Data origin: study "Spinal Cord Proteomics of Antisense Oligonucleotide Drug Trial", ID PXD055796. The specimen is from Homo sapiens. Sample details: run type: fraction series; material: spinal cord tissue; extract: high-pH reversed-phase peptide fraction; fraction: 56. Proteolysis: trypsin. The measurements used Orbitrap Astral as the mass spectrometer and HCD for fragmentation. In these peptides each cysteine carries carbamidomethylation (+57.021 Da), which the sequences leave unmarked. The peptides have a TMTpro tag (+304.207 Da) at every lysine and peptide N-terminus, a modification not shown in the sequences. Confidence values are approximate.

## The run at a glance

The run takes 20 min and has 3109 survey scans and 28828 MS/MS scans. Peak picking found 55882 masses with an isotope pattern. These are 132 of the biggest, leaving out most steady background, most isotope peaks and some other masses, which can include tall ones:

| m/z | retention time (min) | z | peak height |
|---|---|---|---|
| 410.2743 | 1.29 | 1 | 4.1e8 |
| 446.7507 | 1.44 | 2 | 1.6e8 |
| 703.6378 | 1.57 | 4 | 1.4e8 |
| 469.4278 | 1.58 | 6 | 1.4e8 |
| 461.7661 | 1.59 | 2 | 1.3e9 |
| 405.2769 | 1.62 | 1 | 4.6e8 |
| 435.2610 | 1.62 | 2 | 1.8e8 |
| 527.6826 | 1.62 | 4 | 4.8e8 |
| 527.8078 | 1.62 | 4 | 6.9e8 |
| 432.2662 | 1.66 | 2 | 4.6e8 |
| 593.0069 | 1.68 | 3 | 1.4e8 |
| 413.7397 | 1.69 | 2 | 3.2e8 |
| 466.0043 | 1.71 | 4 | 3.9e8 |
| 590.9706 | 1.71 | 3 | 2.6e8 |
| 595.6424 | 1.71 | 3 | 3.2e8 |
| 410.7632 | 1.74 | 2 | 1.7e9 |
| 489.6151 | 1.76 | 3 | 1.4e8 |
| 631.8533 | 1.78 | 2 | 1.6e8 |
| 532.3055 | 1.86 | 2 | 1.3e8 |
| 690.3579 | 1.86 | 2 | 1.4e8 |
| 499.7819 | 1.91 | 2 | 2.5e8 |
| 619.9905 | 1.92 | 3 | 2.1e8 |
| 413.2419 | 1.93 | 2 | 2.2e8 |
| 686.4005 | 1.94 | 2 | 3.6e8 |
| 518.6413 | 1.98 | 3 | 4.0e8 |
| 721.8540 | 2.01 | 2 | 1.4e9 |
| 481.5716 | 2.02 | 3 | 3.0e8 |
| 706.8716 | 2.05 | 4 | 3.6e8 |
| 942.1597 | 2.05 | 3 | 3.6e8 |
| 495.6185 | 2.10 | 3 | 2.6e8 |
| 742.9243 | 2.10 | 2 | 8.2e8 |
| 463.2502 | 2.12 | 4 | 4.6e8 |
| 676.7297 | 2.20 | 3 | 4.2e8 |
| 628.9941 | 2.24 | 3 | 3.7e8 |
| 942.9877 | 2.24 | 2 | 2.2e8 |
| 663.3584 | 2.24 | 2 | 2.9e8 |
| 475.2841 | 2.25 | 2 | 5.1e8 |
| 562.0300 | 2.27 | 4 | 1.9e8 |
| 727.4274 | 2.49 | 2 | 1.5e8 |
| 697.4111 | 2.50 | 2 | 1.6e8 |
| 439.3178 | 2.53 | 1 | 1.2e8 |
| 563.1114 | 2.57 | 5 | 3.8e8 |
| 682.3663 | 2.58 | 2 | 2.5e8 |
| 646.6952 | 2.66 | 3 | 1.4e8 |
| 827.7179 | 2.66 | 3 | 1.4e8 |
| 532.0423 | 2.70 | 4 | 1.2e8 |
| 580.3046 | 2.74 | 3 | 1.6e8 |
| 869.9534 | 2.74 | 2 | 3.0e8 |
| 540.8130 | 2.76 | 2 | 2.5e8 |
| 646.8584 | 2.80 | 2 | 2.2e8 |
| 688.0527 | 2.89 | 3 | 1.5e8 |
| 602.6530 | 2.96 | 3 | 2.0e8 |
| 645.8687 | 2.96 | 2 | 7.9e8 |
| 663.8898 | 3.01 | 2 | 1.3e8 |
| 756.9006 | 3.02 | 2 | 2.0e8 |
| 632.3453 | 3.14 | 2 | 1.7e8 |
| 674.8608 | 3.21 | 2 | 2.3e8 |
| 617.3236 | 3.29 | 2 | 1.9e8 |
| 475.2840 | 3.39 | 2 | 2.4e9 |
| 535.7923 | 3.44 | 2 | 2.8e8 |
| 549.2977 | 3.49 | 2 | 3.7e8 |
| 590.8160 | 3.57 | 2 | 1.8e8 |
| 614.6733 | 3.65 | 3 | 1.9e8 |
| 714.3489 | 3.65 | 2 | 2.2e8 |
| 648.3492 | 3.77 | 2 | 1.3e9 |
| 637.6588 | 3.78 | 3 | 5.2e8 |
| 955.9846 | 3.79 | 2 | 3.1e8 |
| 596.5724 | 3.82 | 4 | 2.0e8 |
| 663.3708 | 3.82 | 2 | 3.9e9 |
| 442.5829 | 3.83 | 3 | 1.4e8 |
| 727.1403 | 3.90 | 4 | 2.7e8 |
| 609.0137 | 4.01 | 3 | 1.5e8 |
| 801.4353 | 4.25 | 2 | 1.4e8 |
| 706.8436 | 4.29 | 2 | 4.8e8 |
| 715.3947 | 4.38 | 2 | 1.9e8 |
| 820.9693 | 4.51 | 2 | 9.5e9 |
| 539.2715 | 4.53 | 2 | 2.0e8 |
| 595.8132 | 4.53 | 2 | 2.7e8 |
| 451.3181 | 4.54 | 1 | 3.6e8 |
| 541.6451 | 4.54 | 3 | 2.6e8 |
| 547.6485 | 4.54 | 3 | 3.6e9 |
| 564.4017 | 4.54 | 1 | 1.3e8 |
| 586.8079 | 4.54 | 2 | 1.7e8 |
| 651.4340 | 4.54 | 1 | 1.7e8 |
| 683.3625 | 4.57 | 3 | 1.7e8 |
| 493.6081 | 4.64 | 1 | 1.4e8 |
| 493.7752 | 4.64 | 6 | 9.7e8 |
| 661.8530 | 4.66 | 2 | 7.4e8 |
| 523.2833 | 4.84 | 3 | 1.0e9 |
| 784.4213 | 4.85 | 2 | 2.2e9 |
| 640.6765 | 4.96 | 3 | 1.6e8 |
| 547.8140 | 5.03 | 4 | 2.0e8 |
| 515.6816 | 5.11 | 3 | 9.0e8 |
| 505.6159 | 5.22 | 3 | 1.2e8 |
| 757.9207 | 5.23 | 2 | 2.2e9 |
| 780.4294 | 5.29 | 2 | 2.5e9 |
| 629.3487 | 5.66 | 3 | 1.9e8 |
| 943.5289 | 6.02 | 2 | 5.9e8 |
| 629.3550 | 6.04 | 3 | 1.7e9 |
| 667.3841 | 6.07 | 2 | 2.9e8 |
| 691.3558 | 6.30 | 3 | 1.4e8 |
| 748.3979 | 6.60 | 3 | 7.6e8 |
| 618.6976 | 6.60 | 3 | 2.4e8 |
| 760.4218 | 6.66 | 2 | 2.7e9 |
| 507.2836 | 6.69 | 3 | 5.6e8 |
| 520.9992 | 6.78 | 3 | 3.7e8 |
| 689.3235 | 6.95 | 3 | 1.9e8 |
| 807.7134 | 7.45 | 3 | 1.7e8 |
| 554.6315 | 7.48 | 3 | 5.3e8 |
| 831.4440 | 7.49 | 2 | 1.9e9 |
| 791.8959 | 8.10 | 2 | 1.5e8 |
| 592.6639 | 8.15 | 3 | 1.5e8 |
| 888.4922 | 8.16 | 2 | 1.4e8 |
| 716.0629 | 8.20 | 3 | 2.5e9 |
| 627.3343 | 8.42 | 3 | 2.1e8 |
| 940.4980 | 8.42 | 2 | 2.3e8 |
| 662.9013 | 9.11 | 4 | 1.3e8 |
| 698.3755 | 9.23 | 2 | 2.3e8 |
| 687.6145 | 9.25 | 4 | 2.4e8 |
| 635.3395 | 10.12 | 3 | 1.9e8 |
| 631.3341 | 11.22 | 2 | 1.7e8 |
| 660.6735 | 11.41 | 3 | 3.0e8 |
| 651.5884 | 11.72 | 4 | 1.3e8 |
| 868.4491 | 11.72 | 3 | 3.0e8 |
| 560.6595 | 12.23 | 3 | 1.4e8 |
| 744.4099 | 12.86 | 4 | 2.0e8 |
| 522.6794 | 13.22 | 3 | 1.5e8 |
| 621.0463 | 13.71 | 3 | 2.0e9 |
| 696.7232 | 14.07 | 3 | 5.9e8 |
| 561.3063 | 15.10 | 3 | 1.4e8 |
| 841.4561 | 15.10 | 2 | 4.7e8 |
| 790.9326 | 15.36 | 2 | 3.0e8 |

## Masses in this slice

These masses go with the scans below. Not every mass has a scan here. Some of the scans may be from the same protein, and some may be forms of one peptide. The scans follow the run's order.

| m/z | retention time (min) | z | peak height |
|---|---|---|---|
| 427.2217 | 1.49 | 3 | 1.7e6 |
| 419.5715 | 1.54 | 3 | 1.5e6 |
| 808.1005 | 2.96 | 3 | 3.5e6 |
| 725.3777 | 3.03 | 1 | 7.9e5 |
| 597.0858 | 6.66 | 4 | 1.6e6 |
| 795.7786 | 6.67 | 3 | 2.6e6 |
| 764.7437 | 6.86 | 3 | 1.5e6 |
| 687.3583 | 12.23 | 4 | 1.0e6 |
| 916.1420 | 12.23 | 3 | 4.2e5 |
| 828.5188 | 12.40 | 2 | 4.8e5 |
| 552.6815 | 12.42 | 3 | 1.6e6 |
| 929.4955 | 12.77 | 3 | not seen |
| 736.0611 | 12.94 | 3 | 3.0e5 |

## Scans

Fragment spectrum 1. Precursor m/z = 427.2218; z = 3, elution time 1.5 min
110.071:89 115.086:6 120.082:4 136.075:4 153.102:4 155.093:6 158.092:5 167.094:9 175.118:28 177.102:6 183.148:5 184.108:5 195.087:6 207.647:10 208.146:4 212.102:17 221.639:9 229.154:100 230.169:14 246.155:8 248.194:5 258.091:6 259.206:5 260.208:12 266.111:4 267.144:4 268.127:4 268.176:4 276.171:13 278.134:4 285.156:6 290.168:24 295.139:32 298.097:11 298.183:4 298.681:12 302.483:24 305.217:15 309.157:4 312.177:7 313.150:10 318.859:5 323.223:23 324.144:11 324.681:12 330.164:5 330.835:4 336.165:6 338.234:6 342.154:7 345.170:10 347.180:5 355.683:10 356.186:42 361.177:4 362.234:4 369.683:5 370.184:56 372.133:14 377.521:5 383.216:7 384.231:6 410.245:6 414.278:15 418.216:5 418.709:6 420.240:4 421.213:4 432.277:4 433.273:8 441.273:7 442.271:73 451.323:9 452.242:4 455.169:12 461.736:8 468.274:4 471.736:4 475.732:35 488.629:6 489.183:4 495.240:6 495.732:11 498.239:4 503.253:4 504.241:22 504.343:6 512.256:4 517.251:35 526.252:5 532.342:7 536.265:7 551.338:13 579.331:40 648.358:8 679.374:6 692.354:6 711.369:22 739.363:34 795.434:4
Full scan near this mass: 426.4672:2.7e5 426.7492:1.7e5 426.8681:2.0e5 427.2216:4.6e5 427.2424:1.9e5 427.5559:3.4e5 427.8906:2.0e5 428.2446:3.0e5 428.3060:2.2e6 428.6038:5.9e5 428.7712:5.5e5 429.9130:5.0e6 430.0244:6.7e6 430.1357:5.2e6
Peaks accounted for: {"y2": 229.154, "b1": 442.271, "b1^2+": 221.639, "b2": 579.331, "b2^2+": 290.168, "b3": 739.363, "b3^2+": 370.184, "b4^2+": 418.709, "b5^2+": 475.732, "b6^2+": 526.252, "b3-H2O^2+": 361.177, "b6-H2O^2+": 517.251, "a1": 414.278, "a2": 551.338, "a3": 711.369, "prec-H2O^3+": 421.213, "internal-PN-CO": 184.108, "internal-PN": 212.102, "internal-CP": 258.091, "internal-PNT-H2O": 295.139, "internal-HC": 298.097, "internal-PNT": 313.150, "internal-CPN": 372.133, "immonium H": 110.071}
Possible peptides:
  HHCPNTPI: strong, 90%
Protein: Ras-related C3 botulinum toxin substrate 1 (RAC1, P63000)

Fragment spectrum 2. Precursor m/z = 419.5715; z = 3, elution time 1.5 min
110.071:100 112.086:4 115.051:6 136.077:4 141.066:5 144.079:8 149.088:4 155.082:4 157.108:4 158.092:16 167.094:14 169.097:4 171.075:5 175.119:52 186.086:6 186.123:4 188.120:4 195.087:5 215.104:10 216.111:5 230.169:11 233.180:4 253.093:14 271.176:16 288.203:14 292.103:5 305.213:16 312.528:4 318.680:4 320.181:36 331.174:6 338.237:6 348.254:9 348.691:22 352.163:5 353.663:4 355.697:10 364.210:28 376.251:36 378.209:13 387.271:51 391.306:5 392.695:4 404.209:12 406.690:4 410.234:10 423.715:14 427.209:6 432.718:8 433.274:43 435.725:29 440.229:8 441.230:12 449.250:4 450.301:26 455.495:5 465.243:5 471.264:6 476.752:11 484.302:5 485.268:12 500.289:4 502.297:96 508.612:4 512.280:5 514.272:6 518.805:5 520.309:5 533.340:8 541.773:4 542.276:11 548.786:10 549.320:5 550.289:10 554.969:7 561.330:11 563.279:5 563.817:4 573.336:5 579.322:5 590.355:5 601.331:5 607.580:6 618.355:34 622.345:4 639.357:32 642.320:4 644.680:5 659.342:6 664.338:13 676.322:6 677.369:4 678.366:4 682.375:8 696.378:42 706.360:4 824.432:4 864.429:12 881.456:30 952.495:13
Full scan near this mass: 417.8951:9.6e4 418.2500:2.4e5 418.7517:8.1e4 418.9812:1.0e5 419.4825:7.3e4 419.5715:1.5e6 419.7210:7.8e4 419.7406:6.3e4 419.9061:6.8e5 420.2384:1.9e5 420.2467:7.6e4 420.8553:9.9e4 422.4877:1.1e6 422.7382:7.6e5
Peaks accounted for: {"y1": 175.119, "y2": 288.203, "y3": 387.271, "y4": 502.297, "y5": 639.357, "y5^2+": 320.181, "y6": 696.378, "y6^2+": 348.691, "y7": 824.432, "y8": 881.456, "y8^2+": 441.230, "b1": 376.251, "b2": 433.274, "b3": 561.330, "b4": 618.355, "b5^2+": 378.209, "b6^2+": 435.725, "y1-H2O": 157.108, "y1-NH3": 158.092, "y2-NH3": 271.176, "y4-NH3": 485.268, "y6-H2O": 678.366, "y7-NH3^2+": 404.209, "y8-NH3": 864.429, "y8-NH3^2+": 432.718, "b4-NH3": 601.331, "b6-NH3^2+": 427.209, "a1": 348.254, "a3": 533.340, "a4": 590.355, "internal-GH-CO": 167.094, "internal-GQ": 186.086, "internal-GH": 195.087, "internal-DV": 215.104, "internal-HD": 253.093, "internal-HDV": 352.163, "internal-HDVL": 465.243, "immonium H": 110.071, "immonium R-NH3": 112.086, "intact tag": 305.213}
Possible peptides:
  AGQGHDVLR: very strong, 99%
Protein: Docking protein 1 (DOK1, Q99704)

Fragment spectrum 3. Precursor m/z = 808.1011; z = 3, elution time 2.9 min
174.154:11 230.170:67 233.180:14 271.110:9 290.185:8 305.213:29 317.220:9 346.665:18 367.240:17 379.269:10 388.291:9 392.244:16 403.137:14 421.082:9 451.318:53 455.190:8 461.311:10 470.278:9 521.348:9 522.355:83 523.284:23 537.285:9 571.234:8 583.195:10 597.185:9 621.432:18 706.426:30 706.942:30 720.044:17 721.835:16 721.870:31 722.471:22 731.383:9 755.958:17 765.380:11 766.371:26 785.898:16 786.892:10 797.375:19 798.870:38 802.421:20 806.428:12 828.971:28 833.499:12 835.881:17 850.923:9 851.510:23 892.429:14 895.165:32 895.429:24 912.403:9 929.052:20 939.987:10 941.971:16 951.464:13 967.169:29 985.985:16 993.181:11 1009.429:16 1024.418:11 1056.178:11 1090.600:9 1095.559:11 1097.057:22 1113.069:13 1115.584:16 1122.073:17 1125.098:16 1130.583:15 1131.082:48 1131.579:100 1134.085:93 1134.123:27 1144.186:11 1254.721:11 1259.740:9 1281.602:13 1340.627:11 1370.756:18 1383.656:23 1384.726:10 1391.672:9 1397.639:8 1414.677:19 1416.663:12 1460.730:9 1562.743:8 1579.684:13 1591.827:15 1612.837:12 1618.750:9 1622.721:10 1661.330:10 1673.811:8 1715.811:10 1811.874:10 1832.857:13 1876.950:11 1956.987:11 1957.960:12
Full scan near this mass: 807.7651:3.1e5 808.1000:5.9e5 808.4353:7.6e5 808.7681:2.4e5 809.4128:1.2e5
Peaks accounted for: {"y1": 451.318, "y2": 522.355, "y3": 621.432, "y4": 722.471, "y5": 851.510, "y7^2+": 706.942, "y9^2+": 828.971, "b1": 392.244, "b2": 523.284, "b4": 766.371, "b5": 895.429, "b7^2+": 721.870, "b9^2+": 850.923, "y5-H2O": 833.499, "b10-H2O^2+": 892.429, "b11-H2O^2+": 941.971, "prec-NH3^3+": 802.421, "intact tag": 305.213}
Possible peptides:
  SMENEDKEETVAK: very strong, 99%
Protein: Microtubule-actin cross-linking factor 1, isoforms 1/2/3/4/5 (MACF1, Q9UPN3)

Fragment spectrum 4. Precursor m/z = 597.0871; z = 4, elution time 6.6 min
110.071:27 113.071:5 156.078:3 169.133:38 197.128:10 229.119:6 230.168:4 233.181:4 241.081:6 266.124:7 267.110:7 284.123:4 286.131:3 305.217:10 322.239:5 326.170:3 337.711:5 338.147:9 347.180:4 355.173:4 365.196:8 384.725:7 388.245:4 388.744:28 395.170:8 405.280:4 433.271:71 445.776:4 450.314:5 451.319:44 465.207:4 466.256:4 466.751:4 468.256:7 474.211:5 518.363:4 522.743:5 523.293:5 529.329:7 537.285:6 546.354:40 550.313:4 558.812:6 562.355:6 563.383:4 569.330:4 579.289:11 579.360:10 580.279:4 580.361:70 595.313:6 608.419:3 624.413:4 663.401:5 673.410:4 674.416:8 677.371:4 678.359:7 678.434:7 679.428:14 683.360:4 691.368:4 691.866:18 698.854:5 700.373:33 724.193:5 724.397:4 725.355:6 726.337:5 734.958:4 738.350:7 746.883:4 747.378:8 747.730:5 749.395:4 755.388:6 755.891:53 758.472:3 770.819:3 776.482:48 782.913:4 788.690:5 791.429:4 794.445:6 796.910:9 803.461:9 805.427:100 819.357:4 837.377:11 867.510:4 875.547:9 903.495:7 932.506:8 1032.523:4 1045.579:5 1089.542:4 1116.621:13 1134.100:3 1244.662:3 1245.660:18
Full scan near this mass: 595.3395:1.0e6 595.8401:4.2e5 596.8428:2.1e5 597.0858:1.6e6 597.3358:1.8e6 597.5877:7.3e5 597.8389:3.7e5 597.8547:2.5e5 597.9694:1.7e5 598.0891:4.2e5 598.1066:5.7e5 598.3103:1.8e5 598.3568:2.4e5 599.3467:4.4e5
Peaks accounted for: {"y1": 451.319, "y2": 580.361, "y3": 679.428, "y4": 776.482, "y4^2+": 388.744, "y5": 875.547, "b1": 433.271, "b2": 546.354, "b3": 674.416, "b4": 803.461, "b5": 932.506, "b6": 1045.579, "b7": 1116.621, "b8": 1245.660, "b9^2+": 691.866, "b10^2+": 755.891, "b11^2+": 805.427, "b13^2+": 903.495, "y2-H2O": 562.355, "y4-H2O": 758.472, "b2-NH3": 529.329, "b9-NH3^2+": 683.360, "b10-H2O^2+": 746.883, "b10-NH3^2+": 747.378, "b11-NH3^2+": 796.910, "a1": 405.280, "a2": 518.363, "internal-VP-CO": 169.133, "internal-VP": 197.128, "internal-VE": 229.119, "internal-HQ": 266.124, "internal-EH": 267.110, "internal-PVE": 326.170, "internal-AEH": 338.147, "immonium H": 110.071}
Possible peptides:
  QLQEELAEHQVPVEK: very strong, 99%
Protein: Microtubule-actin cross-linking factor 1, isoforms 1/2/3/4/5 (MACF1, Q9UPN3)

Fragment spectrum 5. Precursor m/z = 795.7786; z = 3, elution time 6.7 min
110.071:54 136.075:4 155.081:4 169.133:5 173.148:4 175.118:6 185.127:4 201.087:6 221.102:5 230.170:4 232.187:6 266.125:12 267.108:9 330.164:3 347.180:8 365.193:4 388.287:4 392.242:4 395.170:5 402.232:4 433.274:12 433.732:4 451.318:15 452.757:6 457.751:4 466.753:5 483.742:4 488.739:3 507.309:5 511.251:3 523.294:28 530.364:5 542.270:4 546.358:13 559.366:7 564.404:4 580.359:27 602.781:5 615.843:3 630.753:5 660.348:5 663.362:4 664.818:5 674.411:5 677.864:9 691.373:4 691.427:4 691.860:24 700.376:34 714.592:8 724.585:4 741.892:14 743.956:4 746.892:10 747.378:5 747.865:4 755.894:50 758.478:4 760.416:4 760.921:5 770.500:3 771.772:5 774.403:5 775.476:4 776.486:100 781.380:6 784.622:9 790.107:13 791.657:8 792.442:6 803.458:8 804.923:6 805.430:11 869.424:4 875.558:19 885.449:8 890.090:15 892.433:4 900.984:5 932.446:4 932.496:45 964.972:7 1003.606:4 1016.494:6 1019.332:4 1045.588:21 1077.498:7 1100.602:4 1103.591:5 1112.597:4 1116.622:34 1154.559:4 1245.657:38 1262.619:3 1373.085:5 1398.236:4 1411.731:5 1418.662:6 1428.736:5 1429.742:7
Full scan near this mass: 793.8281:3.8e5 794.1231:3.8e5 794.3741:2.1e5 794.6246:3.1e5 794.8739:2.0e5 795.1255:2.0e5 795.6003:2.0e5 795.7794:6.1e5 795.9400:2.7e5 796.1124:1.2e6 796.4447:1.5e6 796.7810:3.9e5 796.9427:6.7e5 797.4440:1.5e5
Same neutral mass as scan 4, in a different charge state and at about the same time. The peaks in common include scan 4's b8, b9^2+, b10^2+, b11^2+, y1, y2, y4 and y5.
Peaks accounted for: {"y1": 451.318, "y2": 580.359, "y4": 776.486, "y5": 875.558, "y6": 1003.606, "b1": 433.274, "b2": 546.358, "b3": 674.411, "b4": 803.458, "b5": 932.496, "b6": 1045.588, "b7": 1116.622, "b8": 1245.657, "b9^2+": 691.860, "b10^2+": 755.894, "b11^2+": 805.430, "y4-H2O": 758.478, "b10-H2O^2+": 746.892, "b10-NH3^2+": 747.378, "prec-NH3^3+": 790.107, "internal-LA": 185.127, "internal-AE": 201.087, "internal-HQ": 266.125, "internal-EH": 267.108, "internal-HQV": 365.193, "internal-EHQ": 395.170, "immonium H": 110.071}
Possible peptides:
  QLQEELAEHQVPVEK: very strong, 99%
Protein: Microtubule-actin cross-linking factor 1, isoforms 1/2/3/4/5 (MACF1, Q9UPN3)

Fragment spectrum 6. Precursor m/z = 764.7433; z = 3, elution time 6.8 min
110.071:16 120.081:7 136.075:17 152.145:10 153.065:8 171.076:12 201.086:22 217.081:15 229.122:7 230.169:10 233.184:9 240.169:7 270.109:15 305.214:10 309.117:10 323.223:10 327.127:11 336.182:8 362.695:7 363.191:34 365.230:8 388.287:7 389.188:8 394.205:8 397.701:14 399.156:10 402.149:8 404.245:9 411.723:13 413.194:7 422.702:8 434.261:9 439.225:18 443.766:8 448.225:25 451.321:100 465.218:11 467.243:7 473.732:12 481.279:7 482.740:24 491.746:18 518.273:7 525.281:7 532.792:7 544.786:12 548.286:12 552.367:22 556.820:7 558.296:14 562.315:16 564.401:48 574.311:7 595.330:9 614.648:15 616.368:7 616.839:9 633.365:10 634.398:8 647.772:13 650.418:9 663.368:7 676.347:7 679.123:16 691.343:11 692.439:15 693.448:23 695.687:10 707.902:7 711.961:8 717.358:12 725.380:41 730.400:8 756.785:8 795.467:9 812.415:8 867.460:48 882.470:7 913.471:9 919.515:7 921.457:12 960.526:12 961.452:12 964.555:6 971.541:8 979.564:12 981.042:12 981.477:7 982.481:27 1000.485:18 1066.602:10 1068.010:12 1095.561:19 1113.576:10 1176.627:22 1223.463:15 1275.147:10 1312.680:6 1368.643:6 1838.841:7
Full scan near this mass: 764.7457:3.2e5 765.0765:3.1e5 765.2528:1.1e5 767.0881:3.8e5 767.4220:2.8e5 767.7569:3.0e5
Peaks accounted for: {"y1": 451.321, "y2": 564.401, "y3": 693.448, "b1": 434.261, "b2": 562.315, "b3": 725.380, "b4": 812.415, "b5": 913.471, "b6": 1000.485, "b7": 1113.576, "b9": 1312.680, "b6-H2O": 982.481, "b7-H2O": 1095.561, "immonium Y": 136.075, "intact tag": 305.214}
Possible peptides:
  EQYSTSLAQSEAELK: very strong, 99%
Protein: Microtubule-actin cross-linking factor 1, isoforms 1/2/3/4/5 (MACF1, Q9UPN3)

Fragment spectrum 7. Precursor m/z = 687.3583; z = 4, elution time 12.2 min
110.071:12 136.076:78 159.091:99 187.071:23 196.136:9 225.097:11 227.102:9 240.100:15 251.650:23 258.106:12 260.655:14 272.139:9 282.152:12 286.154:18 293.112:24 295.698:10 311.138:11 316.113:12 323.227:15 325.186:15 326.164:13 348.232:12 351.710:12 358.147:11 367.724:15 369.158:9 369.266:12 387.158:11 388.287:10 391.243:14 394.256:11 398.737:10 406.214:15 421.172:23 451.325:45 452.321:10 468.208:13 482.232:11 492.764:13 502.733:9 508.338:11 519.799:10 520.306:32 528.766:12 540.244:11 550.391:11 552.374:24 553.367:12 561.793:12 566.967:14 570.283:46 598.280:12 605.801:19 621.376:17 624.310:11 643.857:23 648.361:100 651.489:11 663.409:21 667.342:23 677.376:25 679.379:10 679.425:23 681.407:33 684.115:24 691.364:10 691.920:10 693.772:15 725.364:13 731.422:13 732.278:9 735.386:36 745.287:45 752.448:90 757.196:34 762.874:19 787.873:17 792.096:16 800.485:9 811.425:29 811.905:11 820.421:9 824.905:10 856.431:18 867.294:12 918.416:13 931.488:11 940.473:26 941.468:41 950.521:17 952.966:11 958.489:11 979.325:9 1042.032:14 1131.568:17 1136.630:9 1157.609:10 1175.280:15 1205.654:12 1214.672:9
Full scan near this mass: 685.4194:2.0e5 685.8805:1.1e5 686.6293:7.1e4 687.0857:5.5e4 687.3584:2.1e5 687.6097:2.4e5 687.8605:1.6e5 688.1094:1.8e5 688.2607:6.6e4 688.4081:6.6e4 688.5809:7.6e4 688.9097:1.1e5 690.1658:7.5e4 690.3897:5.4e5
Peaks accounted for: {"y1": 451.325, "y2": 552.374, "y3": 681.407, "y4": 752.448, "b2": 520.306, "b3": 648.361, "b4": 811.425, "b5": 940.473, "y3-H2O": 663.409, "y4-H2O^2+": 367.724, "internal-AAD": 258.106, "internal-DAE": 316.113, "internal-QYE": 421.172, "immonium Y": 136.076, "immonium W": 159.091}
Possible peptides:
  SQQYEQAADAELAWVAETK: strong, 90%
Protein: Microtubule-actin cross-linking factor 1, isoforms 1/2/3/4/5 (MACF1, Q9UPN3)

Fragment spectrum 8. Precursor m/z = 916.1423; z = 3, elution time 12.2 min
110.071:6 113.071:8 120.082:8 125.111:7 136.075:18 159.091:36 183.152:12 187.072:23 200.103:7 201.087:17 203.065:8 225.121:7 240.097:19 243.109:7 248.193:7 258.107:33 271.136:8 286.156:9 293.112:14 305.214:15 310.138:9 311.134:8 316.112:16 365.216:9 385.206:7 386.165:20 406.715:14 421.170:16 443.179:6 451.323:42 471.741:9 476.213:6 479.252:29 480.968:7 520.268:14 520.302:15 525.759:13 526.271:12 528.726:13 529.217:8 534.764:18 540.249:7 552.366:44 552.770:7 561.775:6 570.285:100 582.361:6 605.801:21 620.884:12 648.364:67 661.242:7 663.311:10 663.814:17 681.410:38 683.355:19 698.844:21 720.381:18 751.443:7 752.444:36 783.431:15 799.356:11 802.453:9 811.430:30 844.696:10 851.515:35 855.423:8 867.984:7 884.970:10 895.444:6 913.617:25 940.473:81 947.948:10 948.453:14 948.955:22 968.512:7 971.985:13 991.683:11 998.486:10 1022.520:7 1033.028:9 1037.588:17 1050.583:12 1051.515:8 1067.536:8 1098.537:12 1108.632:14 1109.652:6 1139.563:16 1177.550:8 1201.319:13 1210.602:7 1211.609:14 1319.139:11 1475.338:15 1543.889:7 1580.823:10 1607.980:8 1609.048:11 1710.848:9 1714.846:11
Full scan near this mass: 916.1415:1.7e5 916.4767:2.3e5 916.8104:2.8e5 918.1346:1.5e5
Same neutral mass as scan 7, at another charge and at about the same time. Shared peaks include scan 7's b2, b3, b4, b5, y1, y2, y3 and y4.
Peaks accounted for: {"y1": 451.323, "y2": 552.366, "y3": 681.410, "y4": 752.444, "y5": 851.515, "y6": 1037.588, "y7": 1108.632, "y15^2+": 968.512, "b2": 520.302, "b3": 648.364, "b4": 811.430, "b5": 940.473, "b7": 1139.563, "b8": 1210.602, "b6-NH3": 1051.515, "a4": 783.431, "internal-AAD": 258.107, "internal-DAE": 316.112, "internal-AELA": 385.206, "internal-QAAD": 386.165, "internal-QYE": 421.170, "immonium Y": 136.075, "immonium W": 159.091, "intact tag": 305.214}
Possible peptides:
  SQQYEQAADAELAWVAETK: very strong, 99%
Protein: Microtubule-actin cross-linking factor 1, isoforms 1/2/3/4/5 (MACF1, Q9UPN3)

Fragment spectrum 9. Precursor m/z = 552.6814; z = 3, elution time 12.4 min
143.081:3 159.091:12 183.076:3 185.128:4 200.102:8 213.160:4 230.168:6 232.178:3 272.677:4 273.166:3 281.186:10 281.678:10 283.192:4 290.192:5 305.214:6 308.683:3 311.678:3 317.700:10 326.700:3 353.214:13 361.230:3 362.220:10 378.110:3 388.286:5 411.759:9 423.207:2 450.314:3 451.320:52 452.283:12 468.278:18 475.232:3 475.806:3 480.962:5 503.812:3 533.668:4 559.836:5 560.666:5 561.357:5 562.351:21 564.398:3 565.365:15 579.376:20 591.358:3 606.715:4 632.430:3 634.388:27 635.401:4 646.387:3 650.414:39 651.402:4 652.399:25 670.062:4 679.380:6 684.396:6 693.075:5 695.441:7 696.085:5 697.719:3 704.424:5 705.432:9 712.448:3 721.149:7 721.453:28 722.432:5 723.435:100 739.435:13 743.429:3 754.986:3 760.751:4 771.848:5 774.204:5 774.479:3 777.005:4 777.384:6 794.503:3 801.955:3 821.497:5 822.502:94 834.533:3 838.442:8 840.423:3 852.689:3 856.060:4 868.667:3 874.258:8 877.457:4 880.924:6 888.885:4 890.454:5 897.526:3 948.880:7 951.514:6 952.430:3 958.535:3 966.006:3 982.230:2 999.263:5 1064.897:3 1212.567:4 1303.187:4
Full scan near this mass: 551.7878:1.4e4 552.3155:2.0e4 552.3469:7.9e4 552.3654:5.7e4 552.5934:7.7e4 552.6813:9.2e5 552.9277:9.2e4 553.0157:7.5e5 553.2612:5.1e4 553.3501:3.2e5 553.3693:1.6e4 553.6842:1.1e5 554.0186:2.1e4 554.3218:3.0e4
Peaks accounted for: {"y1": 451.320, "y2": 579.376, "y2^2+": 290.192, "y3": 650.414, "y4": 721.453, "y4^2+": 361.230, "y5": 834.533, "b1": 452.283, "b2": 565.365, "b3": 652.399, "b4": 723.435, "b5": 822.502, "y2-NH3": 562.351, "y2-NH3^2+": 281.678, "y4-NH3": 704.424, "b3-H2O": 634.388, "a4": 695.441, "a5": 794.503, "internal-AA": 143.081, "internal-LA": 185.128, "internal-AQ": 200.102, "internal-VL": 213.160, "intact tag": 305.214}
Possible peptides:
  FLSAVLAAQK: very strong, 99%
Protein: Inositol polyphosphate 5-phosphatase OCRL (OCRL, Q01968)

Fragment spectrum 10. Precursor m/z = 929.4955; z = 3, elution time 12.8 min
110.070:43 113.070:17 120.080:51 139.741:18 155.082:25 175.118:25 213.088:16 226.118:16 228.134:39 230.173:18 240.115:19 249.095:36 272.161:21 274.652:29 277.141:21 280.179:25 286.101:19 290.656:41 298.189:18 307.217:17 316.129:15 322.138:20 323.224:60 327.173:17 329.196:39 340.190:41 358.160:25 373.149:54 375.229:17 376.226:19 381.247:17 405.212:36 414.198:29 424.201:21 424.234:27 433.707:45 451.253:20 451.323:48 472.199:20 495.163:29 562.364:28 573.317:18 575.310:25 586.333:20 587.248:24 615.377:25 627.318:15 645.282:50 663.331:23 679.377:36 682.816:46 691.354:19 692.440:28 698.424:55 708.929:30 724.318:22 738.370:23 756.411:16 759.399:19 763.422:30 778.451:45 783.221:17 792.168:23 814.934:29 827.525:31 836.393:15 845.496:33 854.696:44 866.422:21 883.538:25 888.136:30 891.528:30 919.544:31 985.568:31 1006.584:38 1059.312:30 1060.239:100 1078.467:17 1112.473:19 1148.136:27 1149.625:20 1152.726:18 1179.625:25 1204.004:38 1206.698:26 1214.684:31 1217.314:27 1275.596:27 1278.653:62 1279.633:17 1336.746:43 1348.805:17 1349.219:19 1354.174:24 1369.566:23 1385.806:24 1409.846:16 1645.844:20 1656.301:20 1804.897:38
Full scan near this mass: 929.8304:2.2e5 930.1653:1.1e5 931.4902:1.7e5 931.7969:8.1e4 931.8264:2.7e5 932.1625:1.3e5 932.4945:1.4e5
Peaks accounted for: {"y1": 451.323, "y5": 919.544, "y6": 1006.584, "b3": 679.377, "b4": 778.451, "b5": 891.528, "b7": 1149.625, "b8": 1278.653, "b3-CH4SO": 615.377, "immonium F": 120.080}
Possible peptides:
  QM(+15.99)VVLEEEFQNISPEELK: strong, 90%
Protein: Glia maturation factor gamma (GMFG, O60234)

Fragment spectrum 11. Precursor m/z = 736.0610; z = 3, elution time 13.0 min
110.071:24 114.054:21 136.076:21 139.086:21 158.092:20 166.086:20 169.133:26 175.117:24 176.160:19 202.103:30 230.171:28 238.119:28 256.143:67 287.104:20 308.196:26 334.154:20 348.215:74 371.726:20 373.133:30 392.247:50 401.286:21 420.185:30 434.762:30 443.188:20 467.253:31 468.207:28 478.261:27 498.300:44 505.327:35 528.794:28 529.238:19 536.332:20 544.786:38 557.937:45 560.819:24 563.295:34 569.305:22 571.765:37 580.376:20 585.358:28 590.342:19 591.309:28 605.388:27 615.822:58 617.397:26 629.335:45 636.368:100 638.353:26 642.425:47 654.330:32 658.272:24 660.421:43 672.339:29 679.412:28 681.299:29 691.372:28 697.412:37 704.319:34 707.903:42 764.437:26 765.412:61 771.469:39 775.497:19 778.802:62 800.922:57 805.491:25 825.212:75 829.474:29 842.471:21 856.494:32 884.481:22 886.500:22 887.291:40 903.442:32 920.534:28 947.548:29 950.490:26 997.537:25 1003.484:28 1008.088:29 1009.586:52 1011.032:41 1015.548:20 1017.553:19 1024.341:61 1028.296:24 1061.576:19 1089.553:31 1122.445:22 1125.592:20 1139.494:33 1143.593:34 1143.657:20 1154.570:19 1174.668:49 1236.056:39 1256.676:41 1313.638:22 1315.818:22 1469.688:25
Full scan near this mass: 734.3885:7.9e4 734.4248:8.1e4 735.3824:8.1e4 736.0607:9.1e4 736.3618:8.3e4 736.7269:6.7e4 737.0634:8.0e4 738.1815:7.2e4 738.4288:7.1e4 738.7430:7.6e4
Peaks accounted for: {"y1": 175.117, "y3": 401.286, "y5": 642.425, "y6": 771.469, "y7": 886.500, "y8": 1015.548, "y9": 1143.593, "y10": 1256.676, "b1": 392.247, "b2": 505.327, "b3": 636.368, "b4": 765.412, "b6": 950.490, "y1-NH3": 158.092, "y8-H2O": 997.537, "y9-H2O": 1125.592, "y9-H2O^2+": 563.295}
Possible peptides:
  SLMEQGIQEDEQLLLR: very strong, 99%
Protein: Fermitin family homolog 1 (FERMT1, Q9BQL6)

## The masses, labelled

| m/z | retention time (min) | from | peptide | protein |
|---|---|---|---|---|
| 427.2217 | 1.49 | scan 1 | HHCPNTPI | RAC1 |
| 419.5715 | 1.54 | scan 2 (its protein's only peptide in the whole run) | AGQGHDVLR | DOK1 (rests on one peptide) |
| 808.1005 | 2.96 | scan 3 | SMENEDKEETVAK | MACF1 |
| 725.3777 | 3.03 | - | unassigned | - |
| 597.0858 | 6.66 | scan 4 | QLQEELAEHQVPVEK | MACF1 |
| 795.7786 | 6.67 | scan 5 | QLQEELAEHQVPVEK | MACF1 |
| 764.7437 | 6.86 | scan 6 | EQYSTSLAQSEAELK | MACF1 |
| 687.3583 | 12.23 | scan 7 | SQQYEQAADAELAWVAETK | MACF1 |
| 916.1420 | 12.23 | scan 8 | SQQYEQAADAELAWVAETK | MACF1 |
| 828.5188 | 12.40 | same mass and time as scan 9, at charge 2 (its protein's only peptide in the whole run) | FLSAVLAAQK | OCRL (rests on one peptide) |
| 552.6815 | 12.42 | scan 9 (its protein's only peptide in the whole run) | FLSAVLAAQK | OCRL (rests on one peptide) |
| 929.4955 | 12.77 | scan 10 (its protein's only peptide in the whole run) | QM(+15.99)VVLEEEFQNISPEELK | GMFG (rests on one peptide) |
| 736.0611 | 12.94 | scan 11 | SLMEQGIQEDEQLLLR | FERMT1 |

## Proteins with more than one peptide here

- Scans 3, 4, 5, 6, 7 and 8: 4 peptides of Microtubule-actin cross-linking factor 1, isoforms 1/2/3/4/5 (MACF1, Q9UPN3). These scans cover residues 1035-1047, 3861-3875, 4046-4060 and 5673-5691 of its 7388 residues.